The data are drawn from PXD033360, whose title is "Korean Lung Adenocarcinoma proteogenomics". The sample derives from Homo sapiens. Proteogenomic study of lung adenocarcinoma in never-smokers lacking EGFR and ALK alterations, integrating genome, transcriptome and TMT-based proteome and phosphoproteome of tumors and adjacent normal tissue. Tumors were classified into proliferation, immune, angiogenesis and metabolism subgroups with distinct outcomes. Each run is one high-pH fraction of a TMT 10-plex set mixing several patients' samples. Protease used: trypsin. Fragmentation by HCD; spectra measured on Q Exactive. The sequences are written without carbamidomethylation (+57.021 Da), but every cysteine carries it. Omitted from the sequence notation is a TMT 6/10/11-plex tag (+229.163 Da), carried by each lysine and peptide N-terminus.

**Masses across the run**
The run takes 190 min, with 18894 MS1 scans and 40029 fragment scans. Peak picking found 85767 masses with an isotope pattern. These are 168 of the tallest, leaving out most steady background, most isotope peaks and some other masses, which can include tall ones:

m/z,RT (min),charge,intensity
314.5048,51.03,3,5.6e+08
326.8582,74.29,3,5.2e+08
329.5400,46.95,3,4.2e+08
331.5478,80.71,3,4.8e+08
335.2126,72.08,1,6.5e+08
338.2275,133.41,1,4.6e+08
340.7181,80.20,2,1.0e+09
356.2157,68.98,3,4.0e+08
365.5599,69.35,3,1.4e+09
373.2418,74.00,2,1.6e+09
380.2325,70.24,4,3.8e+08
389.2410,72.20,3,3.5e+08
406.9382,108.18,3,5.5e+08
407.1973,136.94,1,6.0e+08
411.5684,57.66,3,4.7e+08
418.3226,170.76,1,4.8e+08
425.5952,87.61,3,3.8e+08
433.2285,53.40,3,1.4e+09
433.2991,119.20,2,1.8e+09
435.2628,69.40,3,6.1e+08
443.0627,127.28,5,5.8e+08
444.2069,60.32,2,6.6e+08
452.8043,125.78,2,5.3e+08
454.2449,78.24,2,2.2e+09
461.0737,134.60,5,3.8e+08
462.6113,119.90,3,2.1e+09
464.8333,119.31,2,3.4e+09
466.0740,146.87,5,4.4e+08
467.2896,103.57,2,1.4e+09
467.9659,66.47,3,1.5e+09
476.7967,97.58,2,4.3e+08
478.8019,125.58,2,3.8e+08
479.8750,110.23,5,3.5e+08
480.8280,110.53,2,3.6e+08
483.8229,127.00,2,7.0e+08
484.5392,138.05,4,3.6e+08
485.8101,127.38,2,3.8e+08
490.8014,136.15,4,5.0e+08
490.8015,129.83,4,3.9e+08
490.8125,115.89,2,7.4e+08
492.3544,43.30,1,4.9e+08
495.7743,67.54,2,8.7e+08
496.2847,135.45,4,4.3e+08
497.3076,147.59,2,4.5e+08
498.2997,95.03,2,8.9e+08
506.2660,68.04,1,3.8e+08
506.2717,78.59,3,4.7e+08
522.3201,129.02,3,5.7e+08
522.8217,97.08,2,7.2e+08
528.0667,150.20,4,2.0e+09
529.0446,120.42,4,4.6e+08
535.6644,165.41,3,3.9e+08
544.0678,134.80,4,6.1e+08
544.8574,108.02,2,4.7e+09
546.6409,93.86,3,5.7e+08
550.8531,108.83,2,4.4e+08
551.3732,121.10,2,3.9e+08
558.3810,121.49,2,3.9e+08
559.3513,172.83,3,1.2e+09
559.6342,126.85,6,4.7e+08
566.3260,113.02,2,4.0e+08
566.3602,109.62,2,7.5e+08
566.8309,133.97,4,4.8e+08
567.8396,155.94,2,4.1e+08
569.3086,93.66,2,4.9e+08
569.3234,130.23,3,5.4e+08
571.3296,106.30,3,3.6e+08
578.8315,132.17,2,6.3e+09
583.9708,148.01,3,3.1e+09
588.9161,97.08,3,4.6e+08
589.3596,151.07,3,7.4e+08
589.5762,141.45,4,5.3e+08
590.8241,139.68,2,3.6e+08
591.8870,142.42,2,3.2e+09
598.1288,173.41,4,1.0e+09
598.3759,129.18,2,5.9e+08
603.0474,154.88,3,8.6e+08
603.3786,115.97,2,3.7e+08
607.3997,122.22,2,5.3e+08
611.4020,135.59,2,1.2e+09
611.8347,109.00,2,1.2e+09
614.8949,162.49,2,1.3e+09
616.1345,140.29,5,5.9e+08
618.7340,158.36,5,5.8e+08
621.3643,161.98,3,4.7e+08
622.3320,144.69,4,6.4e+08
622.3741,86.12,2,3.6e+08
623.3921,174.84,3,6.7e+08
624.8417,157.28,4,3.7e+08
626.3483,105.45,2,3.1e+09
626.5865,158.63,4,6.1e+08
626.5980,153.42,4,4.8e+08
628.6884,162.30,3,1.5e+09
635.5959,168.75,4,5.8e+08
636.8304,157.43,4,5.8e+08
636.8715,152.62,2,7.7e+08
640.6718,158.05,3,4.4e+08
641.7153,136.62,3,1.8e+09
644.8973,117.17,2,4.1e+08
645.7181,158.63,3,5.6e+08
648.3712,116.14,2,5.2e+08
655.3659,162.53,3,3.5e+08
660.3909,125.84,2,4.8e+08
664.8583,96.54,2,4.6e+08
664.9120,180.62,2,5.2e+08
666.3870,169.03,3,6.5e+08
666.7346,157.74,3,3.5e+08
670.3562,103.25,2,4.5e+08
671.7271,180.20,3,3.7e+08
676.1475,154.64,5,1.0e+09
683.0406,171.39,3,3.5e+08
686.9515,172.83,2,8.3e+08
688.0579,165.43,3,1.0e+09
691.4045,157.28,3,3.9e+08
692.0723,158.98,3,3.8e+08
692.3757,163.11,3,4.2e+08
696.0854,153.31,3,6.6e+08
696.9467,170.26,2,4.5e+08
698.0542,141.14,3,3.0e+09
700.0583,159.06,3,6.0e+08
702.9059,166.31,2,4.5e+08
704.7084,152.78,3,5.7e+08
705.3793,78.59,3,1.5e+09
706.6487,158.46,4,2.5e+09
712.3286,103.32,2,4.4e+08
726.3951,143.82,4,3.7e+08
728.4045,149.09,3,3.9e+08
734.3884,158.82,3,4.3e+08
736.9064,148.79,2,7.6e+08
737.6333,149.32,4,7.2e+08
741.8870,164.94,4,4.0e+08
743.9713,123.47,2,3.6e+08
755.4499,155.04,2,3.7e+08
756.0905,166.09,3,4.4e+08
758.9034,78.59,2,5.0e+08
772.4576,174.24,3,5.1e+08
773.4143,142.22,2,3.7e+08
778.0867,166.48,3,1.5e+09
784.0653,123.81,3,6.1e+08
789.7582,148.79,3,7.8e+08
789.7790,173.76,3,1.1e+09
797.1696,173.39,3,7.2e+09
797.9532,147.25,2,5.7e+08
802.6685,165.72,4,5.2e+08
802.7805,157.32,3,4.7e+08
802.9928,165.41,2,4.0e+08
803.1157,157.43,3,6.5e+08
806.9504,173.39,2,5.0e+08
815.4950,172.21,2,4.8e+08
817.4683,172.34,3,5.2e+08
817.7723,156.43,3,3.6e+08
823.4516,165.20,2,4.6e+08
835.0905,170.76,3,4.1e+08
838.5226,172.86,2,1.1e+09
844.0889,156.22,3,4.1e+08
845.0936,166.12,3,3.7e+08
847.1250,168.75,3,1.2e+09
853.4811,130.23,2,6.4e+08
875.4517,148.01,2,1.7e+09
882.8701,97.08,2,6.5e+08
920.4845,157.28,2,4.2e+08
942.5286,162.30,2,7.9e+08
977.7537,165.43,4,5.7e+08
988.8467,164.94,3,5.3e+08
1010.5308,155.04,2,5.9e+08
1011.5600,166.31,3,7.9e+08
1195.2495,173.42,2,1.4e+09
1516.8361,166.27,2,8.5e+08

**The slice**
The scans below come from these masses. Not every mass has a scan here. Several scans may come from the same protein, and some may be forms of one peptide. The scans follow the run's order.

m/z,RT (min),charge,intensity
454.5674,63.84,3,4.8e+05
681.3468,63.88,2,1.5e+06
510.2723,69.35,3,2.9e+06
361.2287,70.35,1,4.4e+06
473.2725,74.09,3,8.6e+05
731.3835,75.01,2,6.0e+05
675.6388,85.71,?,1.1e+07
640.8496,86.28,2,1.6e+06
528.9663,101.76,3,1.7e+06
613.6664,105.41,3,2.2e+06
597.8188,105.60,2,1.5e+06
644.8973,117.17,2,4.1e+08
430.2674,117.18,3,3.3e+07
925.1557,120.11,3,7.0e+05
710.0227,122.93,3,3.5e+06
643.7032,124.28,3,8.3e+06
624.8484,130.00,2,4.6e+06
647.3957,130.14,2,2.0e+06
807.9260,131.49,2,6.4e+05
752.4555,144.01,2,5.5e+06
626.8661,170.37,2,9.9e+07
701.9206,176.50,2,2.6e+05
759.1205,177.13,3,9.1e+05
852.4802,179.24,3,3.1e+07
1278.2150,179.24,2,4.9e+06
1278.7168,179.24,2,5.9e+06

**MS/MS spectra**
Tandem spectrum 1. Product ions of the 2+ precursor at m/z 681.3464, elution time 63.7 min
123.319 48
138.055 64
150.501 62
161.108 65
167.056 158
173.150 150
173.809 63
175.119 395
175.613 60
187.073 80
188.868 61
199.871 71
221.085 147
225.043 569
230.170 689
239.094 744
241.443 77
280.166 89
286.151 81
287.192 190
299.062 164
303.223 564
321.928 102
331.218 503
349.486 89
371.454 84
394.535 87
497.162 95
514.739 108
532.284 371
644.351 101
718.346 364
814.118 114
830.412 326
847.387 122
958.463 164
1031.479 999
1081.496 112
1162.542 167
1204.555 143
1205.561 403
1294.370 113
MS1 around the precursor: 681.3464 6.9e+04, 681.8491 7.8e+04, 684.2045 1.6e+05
Match: TPSEGEAGTQR (99%)
Assignments: 1031.48 y10; 230.17 tag ion; 303.22 a1; 331.22 b1; 175.12 y1; 532.28 y5; 718.35 y7; 830.41 b6; 958.46 b8; 847.39 y8; 644.35 b4; 286.15 y2-17; 187.07 internal-EG

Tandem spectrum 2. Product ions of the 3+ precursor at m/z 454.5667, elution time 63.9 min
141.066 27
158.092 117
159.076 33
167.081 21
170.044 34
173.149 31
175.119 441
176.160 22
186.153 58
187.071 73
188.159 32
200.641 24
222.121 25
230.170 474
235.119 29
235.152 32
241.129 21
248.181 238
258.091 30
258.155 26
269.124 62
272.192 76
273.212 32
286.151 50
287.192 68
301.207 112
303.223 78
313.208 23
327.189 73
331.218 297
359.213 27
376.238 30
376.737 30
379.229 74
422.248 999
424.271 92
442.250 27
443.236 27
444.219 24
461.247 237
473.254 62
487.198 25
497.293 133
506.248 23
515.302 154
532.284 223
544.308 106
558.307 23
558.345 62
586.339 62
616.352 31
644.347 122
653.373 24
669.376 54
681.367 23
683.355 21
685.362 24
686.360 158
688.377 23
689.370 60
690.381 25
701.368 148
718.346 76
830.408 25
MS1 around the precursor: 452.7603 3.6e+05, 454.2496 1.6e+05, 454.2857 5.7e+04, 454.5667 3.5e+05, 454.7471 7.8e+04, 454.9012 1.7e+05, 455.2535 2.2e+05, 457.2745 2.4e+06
Same neutral mass as scan 1, in a different charge state and at about the same time. The peaks in common include scan 1's b1, b4, b6, y1, y5 and y7.
Match: TPSEGEAGTQR (99%)
Assignments: 230.17 tag ion; 175.12 y1; 331.22 b1; 461.25 y4; 532.28 y5; 515.30 b3; 701.37 b5; 497.29 b3-18; 644.35 b4; 158.09 y1-17; 303.22 a1; 718.35 y7; 286.15 y2-17; 616.35 a4; 443.24 y4-18; 830.41 b6; 222.12 y4-18^2+; 444.22 y4-17; 683.36 b5-18

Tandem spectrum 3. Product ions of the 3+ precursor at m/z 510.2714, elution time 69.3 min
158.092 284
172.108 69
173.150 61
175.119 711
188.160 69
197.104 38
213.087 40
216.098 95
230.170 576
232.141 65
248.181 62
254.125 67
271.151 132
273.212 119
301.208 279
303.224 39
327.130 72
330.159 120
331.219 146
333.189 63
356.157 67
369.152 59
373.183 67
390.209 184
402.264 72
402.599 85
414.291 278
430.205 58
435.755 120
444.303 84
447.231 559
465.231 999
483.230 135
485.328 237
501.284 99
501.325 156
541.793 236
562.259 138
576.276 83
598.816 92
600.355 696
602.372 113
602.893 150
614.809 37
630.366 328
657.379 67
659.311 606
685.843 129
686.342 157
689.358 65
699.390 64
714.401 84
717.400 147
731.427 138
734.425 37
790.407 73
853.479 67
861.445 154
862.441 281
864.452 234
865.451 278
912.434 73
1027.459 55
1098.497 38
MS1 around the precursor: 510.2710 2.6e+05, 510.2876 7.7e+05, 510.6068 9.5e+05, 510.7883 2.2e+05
Match: ALADGGRPDNTGR (99%)
Assignments: 465.23 y9^2+; 175.12 y1; 600.36 b4; 659.31 y6; 230.17 tag ion; 447.23 y4; 158.09 y1-17; 301.21 b1; 414.29 b2; 485.33 b3; 541.79 b9^2+; 562.26 y5; 483.23 internal-RPDN; 271.15 internal-GGR; 330.16 y6^2+; 435.76 b7^2+; 273.21 a1; 216.10 internal-NT; 598.82 b10^2+; 714.40 b6; 912.43 y9-17; 327.13 internal-PDN; 657.38 b5; 853.48 b7-17; 232.14 y2; 333.19 y3; 430.21 y4-17; 1027.46 y10-17; 213.09 internal-PD; 1098.50 y11-17; 614.81 y12^2+

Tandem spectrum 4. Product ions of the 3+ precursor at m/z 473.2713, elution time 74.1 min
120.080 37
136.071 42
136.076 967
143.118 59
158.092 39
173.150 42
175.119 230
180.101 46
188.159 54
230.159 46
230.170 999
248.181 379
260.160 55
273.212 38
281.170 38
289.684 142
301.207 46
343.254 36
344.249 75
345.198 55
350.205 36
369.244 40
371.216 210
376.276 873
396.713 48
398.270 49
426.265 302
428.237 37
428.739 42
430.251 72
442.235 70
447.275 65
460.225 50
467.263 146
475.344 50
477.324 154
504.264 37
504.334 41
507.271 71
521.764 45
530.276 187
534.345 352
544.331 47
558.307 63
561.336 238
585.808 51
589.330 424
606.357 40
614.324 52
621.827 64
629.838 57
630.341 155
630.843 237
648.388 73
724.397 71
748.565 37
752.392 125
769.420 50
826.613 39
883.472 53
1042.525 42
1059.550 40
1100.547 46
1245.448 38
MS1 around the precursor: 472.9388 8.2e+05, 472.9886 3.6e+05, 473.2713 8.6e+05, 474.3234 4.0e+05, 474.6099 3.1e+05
Match: RGYYNGTK picked at isotope +1 (99%)
Assignments: 230.17 tag ion; 136.08 imm Y; 376.28 y1; 589.33 b3-17; 534.35 y3; 426.27 b2-17; 477.32 y2; 467.26 p-17^3+; 752.39 b4-17; 648.39 y4; 507.27 y7-18^2+; 442.24 b5^2+; 769.42 b4; 230.16 y2-18^2+; 606.36 b3

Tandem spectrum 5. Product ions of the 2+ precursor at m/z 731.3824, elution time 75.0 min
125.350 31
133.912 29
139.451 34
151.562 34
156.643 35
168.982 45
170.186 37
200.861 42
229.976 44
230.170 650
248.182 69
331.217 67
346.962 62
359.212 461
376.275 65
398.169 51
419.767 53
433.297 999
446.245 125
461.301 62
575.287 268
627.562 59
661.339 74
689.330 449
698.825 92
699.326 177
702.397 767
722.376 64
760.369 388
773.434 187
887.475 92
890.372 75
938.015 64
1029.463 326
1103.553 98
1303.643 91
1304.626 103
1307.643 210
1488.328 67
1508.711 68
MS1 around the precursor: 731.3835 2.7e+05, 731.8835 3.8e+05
Match: ESENAPGDGK (99%)
Assignments: 433.30 y2; 702.40 y5; 230.17 tag ion; 359.21 b1; 689.33 b4; 760.37 b5; 1029.46 b8; 575.29 b3; 773.43 y6; 446.25 b2; 1103.55 y9; 887.48 y7; 661.34 a4; 331.22 a1; 376.28 y1; 722.38 p-18^2+

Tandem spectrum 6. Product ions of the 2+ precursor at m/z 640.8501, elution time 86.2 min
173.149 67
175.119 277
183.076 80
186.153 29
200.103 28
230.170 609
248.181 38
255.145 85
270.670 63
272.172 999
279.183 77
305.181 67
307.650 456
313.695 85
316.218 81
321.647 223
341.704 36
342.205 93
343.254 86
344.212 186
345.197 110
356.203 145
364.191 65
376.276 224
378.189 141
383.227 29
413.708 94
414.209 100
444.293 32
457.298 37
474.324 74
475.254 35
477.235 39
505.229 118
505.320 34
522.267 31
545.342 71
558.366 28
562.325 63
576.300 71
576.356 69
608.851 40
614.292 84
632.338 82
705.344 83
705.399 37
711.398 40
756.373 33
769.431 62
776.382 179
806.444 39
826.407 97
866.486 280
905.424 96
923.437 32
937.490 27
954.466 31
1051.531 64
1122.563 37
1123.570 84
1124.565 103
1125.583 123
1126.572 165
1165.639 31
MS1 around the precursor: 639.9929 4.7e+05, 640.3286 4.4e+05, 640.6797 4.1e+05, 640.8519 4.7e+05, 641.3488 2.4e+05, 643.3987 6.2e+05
Match: NMTEAEK (99%)
Assignments: 230.17 tag ion; 376.28 y1; 344.21 b1; 776.38 b5; 905.42 b6; 705.34 b4; 632.34 p-17^2+; 316.22 a1; 576.30 b3; 576.36 y3; 806.44 y5; 705.40 y4; 475.25 b2; 505.32 y2; 937.49 y6

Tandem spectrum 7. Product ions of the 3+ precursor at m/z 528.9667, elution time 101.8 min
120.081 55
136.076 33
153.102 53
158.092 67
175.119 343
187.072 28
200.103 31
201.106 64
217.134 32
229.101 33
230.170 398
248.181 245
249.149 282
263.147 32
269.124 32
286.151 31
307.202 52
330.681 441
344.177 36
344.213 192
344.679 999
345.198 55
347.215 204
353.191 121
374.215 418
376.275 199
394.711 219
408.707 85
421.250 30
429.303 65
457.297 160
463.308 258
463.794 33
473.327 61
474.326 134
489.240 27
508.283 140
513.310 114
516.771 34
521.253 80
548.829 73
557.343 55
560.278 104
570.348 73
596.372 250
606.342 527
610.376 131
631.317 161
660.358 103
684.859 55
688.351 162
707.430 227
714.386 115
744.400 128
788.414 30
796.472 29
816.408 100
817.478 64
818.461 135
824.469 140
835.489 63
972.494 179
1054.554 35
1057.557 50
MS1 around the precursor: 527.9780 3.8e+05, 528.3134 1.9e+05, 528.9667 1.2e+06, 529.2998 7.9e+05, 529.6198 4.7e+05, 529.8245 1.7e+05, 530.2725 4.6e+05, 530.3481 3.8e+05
Match: NLRPMLAADAQR (99%)
Assignments: 606.34 b9^2+; 374.22 y3; 230.17 tag ion; 175.12 y1; 596.37 b3-17; 347.22 b4-17^2+; 344.21 b1; 972.49 y9; 631.32 y6; 457.30 b2; 824.47 b5-17; 744.40 y7; 513.31 b7^2+; 560.28 y5; 548.83 b8^2+; 158.09 y1-17; 429.30 a2; 307.20 b3^2+; 286.15 y2-17; 421.25 b5^2+; 489.24 y4

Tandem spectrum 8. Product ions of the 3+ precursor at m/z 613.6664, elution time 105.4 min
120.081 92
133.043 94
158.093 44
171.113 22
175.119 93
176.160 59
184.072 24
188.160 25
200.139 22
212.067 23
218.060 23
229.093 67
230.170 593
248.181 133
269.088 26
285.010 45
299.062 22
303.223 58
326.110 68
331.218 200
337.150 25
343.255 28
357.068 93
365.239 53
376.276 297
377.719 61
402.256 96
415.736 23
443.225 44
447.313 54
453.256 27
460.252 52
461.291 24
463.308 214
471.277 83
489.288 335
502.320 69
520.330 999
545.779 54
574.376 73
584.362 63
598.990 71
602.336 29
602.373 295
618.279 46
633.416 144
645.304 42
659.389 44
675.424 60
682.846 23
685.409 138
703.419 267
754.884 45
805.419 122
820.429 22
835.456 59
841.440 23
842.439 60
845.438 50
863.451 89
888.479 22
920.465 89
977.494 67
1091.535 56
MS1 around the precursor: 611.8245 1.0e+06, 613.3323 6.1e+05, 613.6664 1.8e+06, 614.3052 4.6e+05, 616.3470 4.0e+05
Match: TPSSFRQPFTPTSR picked at isotope +1 (80%); none of these (20%)
Assignments: 230.17 tag ion; 331.22 b1; 805.42 y7; 175.12 y1; 120.08 imm F; 303.22 a1; 460.25 y4; 158.09 y1-17; 443.23 y4-17; 602.34 b4; 453.26 b6^2+; 888.48 b6-17

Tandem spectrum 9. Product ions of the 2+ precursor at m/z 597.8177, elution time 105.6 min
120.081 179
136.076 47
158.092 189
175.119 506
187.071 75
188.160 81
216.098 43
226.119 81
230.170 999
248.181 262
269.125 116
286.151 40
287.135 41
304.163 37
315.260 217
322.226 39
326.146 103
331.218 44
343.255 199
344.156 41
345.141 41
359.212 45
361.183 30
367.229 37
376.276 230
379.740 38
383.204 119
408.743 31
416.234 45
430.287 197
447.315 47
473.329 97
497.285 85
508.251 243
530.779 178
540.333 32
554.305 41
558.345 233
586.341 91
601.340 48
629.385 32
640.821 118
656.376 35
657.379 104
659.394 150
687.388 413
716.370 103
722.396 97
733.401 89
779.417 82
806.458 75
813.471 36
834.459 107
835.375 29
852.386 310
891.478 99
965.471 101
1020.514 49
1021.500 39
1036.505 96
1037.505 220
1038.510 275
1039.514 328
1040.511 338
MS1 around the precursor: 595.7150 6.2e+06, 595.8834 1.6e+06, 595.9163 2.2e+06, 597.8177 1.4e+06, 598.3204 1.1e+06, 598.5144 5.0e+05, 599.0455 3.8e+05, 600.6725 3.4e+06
Match: ISQEFGER (99%)
Assignments: 230.17 tag ion; 175.12 y1; 687.39 b4; 852.39 y7; 508.25 y4; 558.35 b3; 315.26 a1; 343.26 b1; 430.29 b2; 158.09 y1-17; 120.08 imm F; 659.39 a4; 834.46 b5; 891.48 b6; 806.46 a5; 1020.51 b7; 287.14 y2-17; 344.16 y3-17; 345.14 internal-SQE; 286.15 y2-18; 304.16 y2; 540.33 b3-18; 361.18 y3

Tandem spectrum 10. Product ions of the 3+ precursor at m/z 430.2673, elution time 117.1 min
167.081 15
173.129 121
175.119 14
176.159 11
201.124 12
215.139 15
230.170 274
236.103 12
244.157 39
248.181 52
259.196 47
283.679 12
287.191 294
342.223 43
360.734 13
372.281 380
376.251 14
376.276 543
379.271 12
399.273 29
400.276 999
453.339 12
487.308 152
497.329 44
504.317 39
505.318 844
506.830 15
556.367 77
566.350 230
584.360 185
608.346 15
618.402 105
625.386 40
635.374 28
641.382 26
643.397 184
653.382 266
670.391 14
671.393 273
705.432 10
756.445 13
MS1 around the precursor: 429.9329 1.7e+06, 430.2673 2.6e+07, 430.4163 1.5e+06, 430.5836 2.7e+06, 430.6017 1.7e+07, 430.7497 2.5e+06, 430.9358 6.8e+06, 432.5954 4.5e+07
Match: GLPSSIEK (99%)
Assignments: 400.28 b2; 505.32 y2; 376.28 y1; 372.28 a2; 287.19 b1; 230.17 tag ion; 671.39 b5; 653.38 b5-18; 566.35 b4-18; 584.36 b4; 643.40 a5; 487.31 y2-18; 173.13 internal-SI-28; 618.40 y3; 556.37 a4; 259.20 a1; 497.33 b3; 244.16 y2-18^2+; 201.12 internal-SI; 705.43 y4

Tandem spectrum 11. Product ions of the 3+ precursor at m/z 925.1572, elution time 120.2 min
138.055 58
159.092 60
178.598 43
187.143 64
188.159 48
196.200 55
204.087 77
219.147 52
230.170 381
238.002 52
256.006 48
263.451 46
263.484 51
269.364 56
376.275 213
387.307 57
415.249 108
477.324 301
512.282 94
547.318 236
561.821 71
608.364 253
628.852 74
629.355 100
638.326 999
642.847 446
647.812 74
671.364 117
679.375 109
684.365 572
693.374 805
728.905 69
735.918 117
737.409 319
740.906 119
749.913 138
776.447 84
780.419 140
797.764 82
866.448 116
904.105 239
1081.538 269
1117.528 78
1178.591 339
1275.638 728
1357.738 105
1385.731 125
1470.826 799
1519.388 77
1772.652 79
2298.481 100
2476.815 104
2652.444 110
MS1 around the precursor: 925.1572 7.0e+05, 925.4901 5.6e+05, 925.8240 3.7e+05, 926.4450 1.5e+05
Match: GQPREPQVYTLPPSQEEMTK (99%)
Assignments: 638.33 y9^2+; 693.37 b10^2+; 1275.64 y9; 684.37 b10-18^2+; 642.85 b9^2+; 230.17 tag ion; 1178.59 y8; 737.41 y4; 477.32 y2; 1081.54 y7; 608.36 y3; 376.28 y1; 780.42 b5-17; 749.91 b11^2+; 1385.73 b10; 740.91 b11-18^2+; 866.45 y5; 415.25 b2; 1357.74 a10

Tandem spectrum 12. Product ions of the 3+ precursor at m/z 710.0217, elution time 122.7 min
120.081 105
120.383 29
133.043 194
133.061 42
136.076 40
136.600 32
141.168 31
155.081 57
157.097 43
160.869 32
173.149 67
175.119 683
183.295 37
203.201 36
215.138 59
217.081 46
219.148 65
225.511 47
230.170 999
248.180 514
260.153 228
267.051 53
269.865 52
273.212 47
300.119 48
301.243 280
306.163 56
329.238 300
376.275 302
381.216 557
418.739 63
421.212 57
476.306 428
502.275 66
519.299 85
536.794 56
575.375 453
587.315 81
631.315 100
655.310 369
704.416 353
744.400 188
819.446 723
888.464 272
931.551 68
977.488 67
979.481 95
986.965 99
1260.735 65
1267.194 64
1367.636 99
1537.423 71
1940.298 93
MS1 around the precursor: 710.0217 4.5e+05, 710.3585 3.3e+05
Match: VFVEDCATTDLESTRR (99%)
Assignments: 230.17 tag ion; 819.45 b5; 175.12 y1; 381.22 y6^2+; 575.38 b3; 476.31 b2; 655.31 y11^2+; 704.42 b4; 329.24 b1; 301.24 a1; 260.15 y4^2+; 133.04 imm C(cam); 744.40 y6-17; 120.08 imm F; 631.32 y5-17; 1367.64 b10; 979.48 b6; 519.30 y4; 502.28 y4-17; 217.08 internal-TD

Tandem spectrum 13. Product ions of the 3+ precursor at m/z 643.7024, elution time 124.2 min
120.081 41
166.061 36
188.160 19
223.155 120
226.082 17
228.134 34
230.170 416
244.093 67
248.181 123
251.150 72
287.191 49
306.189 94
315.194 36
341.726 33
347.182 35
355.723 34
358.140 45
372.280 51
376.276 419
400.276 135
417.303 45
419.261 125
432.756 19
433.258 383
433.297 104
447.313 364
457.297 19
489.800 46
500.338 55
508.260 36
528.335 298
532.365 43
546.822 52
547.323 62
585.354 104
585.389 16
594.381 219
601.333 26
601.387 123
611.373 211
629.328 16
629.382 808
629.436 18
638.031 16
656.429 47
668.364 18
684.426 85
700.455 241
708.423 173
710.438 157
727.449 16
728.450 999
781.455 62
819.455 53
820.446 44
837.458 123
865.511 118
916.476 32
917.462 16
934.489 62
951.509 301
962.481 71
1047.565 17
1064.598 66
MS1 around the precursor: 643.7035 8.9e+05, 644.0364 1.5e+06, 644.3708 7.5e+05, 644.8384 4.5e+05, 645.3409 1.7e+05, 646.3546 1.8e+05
Match: GLQTVHINENFAK (99%)
Assignments: 728.45 b5; 629.38 b4; 376.28 y1; 230.17 tag ion; 433.26 b6^2+; 447.31 y2; 951.51 y6; 528.34 b3; 700.46 a5; 594.38 y3; 611.37 b4-18; 708.42 y4; 710.44 b5-18; 400.28 b2; 837.46 y5; 601.39 a4; 223.16 internal-HI-28; 865.51 b6; 251.15 internal-HI; 244.09 internal-NE; 1064.60 y7; 934.49 y6-17; 547.32 b8^2+ isotope; 500.34 a3; 819.46 y5-18; 546.82 b8^2+; 372.28 a2; 287.19 b1; 489.80 b7^2+; 820.45 y5-17; 120.08 imm F; 228.13 internal-IN; 601.33 y8^2+; 668.36 b10^2+; 1047.57 y7-17; 226.08 internal-NE-18; 638.03 p-17^3+

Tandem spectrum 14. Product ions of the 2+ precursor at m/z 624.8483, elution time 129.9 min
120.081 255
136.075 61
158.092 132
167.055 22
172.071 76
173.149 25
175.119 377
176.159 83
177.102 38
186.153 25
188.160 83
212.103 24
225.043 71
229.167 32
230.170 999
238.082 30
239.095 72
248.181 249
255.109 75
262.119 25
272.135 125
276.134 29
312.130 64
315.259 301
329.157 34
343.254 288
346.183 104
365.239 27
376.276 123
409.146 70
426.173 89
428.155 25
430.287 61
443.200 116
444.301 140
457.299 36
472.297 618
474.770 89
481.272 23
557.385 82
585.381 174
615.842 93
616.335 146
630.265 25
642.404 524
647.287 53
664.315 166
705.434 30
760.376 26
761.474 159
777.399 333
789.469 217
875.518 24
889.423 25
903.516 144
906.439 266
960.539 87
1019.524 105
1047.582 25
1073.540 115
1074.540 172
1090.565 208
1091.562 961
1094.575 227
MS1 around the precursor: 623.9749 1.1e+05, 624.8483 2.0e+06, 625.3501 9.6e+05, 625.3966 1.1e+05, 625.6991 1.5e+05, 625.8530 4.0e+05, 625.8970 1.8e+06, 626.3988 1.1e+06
Match: LEIGFNGNR (99%)
Assignments: 230.17 tag ion; 472.30 b2; 642.40 b4; 175.12 y1; 777.40 y7; 315.26 a1; 343.25 b1; 906.44 y8; 120.08 imm F; 789.47 b5; 585.38 b3; 664.32 y6; 761.47 a5; 616.34 p-17^2+; 903.52 b6; 444.30 a2; 158.09 y1-17; 272.14 y2-17; 443.20 y4-17; 346.18 y3; 615.84 p-18^2+; 960.54 b7; 557.39 a3; 172.07 internal-NG; 647.29 y6-17; 329.16 y3-17; 760.38 y7-17; 262.12 internal-FN; 889.42 y8-17; 875.52 a6

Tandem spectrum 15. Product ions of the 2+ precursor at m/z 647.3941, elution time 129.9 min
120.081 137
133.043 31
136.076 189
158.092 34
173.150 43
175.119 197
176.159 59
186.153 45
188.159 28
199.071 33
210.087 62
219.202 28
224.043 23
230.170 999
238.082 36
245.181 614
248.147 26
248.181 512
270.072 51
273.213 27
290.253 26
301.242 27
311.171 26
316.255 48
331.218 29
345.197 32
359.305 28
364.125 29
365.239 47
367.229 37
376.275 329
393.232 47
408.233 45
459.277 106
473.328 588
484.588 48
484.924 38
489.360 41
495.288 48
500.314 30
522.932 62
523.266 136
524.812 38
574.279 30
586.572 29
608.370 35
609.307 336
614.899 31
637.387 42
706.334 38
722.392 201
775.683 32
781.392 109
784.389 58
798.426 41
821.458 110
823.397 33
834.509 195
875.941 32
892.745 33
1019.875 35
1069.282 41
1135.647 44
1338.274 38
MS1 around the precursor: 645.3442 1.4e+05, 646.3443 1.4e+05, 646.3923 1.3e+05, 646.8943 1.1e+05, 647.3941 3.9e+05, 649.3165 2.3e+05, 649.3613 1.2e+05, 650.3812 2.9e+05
Match: YTDLVPK (50%); none of these (50%)
Assignments: 230.17 tag ion; 473.33 y2; 609.31 b3; 376.28 y1; 722.39 b4; 136.08 imm Y; 821.46 b5; 365.24 a1; 393.23 b1

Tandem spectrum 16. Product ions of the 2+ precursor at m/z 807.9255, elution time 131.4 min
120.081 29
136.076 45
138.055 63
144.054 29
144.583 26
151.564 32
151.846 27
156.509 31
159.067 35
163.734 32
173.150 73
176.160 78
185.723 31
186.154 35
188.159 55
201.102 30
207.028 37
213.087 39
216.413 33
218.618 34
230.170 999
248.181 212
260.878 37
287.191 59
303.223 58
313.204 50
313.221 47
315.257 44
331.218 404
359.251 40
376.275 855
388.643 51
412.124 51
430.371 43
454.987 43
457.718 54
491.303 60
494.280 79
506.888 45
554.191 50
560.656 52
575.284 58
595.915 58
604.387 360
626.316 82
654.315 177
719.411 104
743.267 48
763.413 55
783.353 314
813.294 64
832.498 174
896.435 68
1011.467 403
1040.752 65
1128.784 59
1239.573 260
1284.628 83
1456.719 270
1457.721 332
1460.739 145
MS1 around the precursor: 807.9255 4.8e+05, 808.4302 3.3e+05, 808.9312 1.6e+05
Match: TYCEIDLDK (99%)
Assignments: 230.17 tag ion; 376.28 y1; 331.22 b1; 1011.47 b6; 604.39 y3; 783.35 b4; 1239.57 b8; 654.32 b3; 832.50 y5; 719.41 y4; 1284.63 y8; 626.32 a3; 494.28 b2; 896.44 b5; 491.30 y2; 303.22 a1; 136.08 imm Y; 359.25 y1-17

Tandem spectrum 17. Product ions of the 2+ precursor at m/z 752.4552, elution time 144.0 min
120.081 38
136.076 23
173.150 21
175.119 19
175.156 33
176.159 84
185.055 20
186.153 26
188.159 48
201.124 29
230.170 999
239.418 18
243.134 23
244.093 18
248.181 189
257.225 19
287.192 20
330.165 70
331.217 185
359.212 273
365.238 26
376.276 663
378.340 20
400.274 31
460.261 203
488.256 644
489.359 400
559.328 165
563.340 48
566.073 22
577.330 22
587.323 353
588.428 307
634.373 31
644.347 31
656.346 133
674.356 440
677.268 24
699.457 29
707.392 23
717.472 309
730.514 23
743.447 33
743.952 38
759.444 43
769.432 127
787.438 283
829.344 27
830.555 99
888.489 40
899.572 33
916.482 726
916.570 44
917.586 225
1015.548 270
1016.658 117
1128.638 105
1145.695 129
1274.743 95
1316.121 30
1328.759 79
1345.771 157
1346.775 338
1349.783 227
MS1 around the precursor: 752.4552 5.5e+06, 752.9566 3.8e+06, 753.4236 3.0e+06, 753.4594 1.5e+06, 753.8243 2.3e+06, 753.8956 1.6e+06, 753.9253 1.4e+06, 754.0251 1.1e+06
Match: EEVSIEVLK (99%)
Assignments: 230.17 tag ion; 916.48 b6; 376.28 y1; 488.26 b2; 674.36 b4; 489.36 y2; 587.32 b3; 717.47 y4; 588.43 y3; 787.44 b5; 359.21 b1; 1015.55 b7; 917.59 y6; 460.26 a2; 331.22 a1; 559.33 a3; 656.35 b4-18; 1145.70 y8; 769.43 b5-18; 1016.66 y7; 1128.64 b8; 830.56 y5; 330.17 internal-SIE; 759.44 a5; 888.49 a6; 743.95 p-18^2+ isotope; 743.45 p-18^2+; 899.57 y6-18; 699.46 y4-18; 201.12 internal-SI; 243.13 internal-IE

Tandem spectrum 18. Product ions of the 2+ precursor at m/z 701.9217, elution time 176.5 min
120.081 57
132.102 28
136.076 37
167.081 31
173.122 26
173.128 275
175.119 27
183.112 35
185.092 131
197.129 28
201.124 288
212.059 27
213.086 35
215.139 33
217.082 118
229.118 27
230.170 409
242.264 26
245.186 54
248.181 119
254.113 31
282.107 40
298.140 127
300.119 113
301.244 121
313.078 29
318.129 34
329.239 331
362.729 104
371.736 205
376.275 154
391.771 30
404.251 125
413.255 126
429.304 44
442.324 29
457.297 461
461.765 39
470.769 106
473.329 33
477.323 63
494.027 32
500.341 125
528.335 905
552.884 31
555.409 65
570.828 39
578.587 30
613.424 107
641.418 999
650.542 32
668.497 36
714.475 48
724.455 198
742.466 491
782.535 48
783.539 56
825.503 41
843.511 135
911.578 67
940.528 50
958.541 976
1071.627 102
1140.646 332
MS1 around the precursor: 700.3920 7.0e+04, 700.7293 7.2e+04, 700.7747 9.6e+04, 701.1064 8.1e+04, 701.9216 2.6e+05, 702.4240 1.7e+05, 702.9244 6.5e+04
Match: VQALTTDISLI (99%)
Assignments: 641.42 b4; 958.54 b7; 528.34 b3; 742.47 b5; 457.30 b2; 230.17 tag ion; 1140.65 b9-18; 329.24 b1; 201.12 internal-IS; 173.13 internal-IS-28; 724.46 b5-18; 843.51 b6; 500.34 a3; 301.24 a1; 217.08 internal-TD; 300.12 internal-TTD-18; 613.42 a4; 1071.63 b8; 245.19 y2; 940.53 b7-18; 714.48 a5; 429.30 a2; 825.50 b6-18; 183.11 internal-IS-18; 318.13 internal-TTD; 215.14 internal-LT; 197.13 internal-LT-18; 132.10 y1; 229.12 internal-DI

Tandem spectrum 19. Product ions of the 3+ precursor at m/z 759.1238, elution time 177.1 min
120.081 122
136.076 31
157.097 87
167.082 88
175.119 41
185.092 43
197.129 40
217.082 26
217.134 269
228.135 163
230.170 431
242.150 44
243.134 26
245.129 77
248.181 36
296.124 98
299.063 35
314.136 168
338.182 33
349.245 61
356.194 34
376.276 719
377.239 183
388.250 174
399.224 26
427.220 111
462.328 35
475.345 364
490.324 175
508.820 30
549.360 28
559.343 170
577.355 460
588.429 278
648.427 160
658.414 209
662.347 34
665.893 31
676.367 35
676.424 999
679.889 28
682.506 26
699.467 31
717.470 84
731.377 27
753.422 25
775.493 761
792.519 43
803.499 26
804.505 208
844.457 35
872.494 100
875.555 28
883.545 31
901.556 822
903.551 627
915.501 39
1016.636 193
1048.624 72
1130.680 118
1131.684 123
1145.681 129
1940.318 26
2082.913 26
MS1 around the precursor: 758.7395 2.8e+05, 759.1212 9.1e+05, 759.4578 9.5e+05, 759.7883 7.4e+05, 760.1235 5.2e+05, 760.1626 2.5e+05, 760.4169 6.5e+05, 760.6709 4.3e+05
Match: FLSVVQLNPFPSELVK (99%)
Assignments: 676.42 b4; 901.56 y6; 775.49 b5; 376.28 y1; 903.55 b6; 577.36 b3; 230.17 tag ion; 475.35 y2; 588.43 y3; 217.13 internal-PF-28; 658.41 b4-18; 804.51 y5; 1016.64 b7; 377.24 b1; 490.32 b2; 559.34 b3-18; 314.14 internal-PSE; 228.14 internal-VQ; 648.43 a4; 1145.68 y8; 1131.68 b8 isotope; 120.08 imm F; 1130.68 b8; 427.22 internal-PSEL; 296.12 internal-PSE-18; 167.08 internal-PS-18; 157.10 internal-PS-28; 717.47 y4; 245.13 internal-PF; 1048.62 y7; 349.25 a1; 242.15 internal-QL; 185.09 internal-PS; 462.33 a2; 356.19 internal-QLN; 883.55 y6-18; 699.47 y4-18; 549.36 a3; 875.56 a6; 217.08 internal-SE; 243.13 internal-EL

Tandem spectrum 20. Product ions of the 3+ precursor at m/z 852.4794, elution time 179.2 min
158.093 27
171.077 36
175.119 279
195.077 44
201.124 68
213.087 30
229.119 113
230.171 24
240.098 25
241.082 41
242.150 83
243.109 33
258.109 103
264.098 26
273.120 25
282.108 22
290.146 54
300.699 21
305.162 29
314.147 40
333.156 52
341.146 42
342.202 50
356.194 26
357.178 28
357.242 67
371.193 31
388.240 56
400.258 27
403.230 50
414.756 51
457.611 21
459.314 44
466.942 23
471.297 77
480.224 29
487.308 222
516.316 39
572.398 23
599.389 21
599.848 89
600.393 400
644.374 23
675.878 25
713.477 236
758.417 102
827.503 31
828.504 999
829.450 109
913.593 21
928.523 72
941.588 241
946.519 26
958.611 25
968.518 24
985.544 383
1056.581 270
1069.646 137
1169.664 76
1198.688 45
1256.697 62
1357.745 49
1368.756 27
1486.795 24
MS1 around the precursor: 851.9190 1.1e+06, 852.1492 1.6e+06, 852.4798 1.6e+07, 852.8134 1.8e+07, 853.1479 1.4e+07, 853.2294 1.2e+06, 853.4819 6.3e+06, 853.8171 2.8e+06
Match: GTVLLDLQETSLAGVANQLLDR (99%)
Assignments: 828.50 b6; 600.39 b4; 985.54 y9; 175.12 y1; 1056.58 y10; 941.59 b7; 713.48 b5; 487.31 b3; 1069.65 b8; 229.12 internal-LD; 829.45 y7; 258.11 internal-QE; 758.42 y6; 242.15 internal-LQ; 1169.66 y11; 928.52 y8; 201.12 internal-TV; 1256.70 y12; 388.24 b2; 290.15 y2; 342.20 internal-LLD; 403.23 y3; 1357.75 y13; 1198.69 b9; 459.31 a3; 314.15 internal-ANQ; 516.32 y4; 243.11 internal-NQ; 371.19 internal-LQE; 357.18 internal-DLQ; 1368.76 b11-18; 158.09 y1-17; 356.19 internal-NQL; 240.10 internal-QE-18; 273.12 y2-17; 230.17 tag ion; 1486.80 y14; 968.52 y9-17; 572.40 a4; 644.37 y5; 913.59 a7

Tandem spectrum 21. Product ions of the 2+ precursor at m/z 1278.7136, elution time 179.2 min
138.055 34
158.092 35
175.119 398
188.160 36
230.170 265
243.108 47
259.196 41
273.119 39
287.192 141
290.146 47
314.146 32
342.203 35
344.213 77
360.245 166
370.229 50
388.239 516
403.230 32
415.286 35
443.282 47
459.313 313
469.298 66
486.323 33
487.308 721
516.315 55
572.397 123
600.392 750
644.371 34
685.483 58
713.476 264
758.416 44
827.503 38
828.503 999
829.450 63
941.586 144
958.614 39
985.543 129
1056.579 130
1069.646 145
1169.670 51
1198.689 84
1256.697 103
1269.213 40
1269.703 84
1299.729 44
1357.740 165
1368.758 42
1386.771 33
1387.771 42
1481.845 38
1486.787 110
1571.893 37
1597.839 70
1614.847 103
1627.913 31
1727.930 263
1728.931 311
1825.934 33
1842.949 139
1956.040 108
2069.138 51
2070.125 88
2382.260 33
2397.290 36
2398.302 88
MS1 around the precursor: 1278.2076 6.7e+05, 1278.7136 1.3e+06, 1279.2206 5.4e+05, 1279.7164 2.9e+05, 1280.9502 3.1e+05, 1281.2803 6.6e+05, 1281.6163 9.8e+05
Match: GTVLLDLQETSLAGVANQLLDR picked at isotope +1 (99%)
Assignments: 828.50 b6; 600.39 b4; 487.31 b3; 388.24 b2; 175.12 y1; 459.31 a3; 1728.93 y16 isotope; 230.17 tag ion; 713.48 b5; 1727.93 y16; 360.25 a2; 1357.74 y13; 1069.65 b8; 941.59 b7; 287.19 b1; 1842.95 y17; 1056.58 y10; 985.54 y9; 572.40 a4; 1486.79 y14; 1956.04 y18; 1614.85 y15; 1256.70 y12; 2070.13 y19 isotope; 1198.69 b9; 1269.70 p-17^2+; 469.30 b3-18; 829.45 y7; 685.48 a5; 516.32 y4; 1169.67 y11; 2069.14 y19; 370.23 b2-18; 290.15 y2; 243.11 internal-NQ; 1299.73 b10; 758.42 y6; 1368.76 b11-18; 1387.77 b11 isotope; 259.20 a1; 1269.21 p-18^2+; 273.12 y2-17; 1481.85 b12-18; 158.09 y1-17; 342.20 internal-LLD; 644.37 y5; 1825.93 y17-17; 1386.77 b11; 403.23 y3; 314.15 internal-ANQ; 1627.91 b14

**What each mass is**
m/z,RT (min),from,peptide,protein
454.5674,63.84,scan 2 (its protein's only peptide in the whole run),TPSEGEAGTQR,VARS2 (rests on one peptide)
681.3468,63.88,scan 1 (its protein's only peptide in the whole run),TPSEGEAGTQR,VARS2 (rests on one peptide)
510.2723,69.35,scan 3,ALADGGRPDNTGR,AARS1
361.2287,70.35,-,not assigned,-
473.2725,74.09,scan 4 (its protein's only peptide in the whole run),RGYYNGTK picked at isotope +1,PPIL1 (rests on one peptide)
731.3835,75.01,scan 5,ESENAPGDGK,RBBP6
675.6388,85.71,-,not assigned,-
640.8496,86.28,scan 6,NMTEAEK,NCF2
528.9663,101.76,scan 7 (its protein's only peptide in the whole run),NLRPMLAADAQR,ITGAX (rests on one peptide)
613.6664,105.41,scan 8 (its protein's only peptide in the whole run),TPSSFRQPFTPTSR picked at isotope +1 (uncertain),"NUP107, if the peptide is right (rests on one peptide)"
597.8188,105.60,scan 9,ISQEFGER,EXOC3L2
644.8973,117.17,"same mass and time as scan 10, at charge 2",GLPSSIEK,IGHG4
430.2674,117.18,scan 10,GLPSSIEK,IGHG4
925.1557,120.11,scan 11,GQPREPQVYTLPPSQEEMTK,IGHG4
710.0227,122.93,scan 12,VFVEDCATTDLESTRR,NCF2
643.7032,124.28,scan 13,GLQTVHINENFAK,SNW1
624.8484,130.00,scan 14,LEIGFNGNR,TM9SF3
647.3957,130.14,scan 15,YTDLVPK (uncertain),"SNW1, if the peptide is right"
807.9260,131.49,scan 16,TYCEIDLDK,TM9SF3
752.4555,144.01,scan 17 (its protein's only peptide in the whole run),EEVSIEVLK,NUP107 (rests on one peptide)
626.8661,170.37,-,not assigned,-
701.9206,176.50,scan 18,VQALTTDISLI,LARP1
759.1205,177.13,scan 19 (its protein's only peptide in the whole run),FLSVVQLNPFPSELVK,PROM2 (rests on one peptide)
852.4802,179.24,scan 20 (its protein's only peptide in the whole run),GTVLLDLQETSLAGVANQLLDR,SLC4A1 (rests on one peptide)
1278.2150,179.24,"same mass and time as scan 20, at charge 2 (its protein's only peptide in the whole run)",GTVLLDLQETSLAGVANQLLDR,SLC4A1 (rests on one peptide)
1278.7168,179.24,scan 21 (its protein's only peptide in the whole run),GTVLLDLQETSLAGVANQLLDR picked at isotope +1,SLC4A1 (rests on one peptide)

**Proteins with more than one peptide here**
- Scans 6 and 12: 2 peptides of Neutrophil cytosol factor 2 (NCF2, P19878). These scans cover residues 52-58 and 509-524 of its 526 residues.
- Scans 10 and 11: 2 peptides of Immunoglobulin heavy constant gamma 4 (IGHG4, P01861). These scans cover residues 207-214 and 221-240 of its 396 residues.
- Scans 14 and 16: 2 peptides of Transmembrane 9 superfamily member 3 (TM9SF3, Q9HD45). These scans cover residues 106-114 and 161-169 of its 589 residues.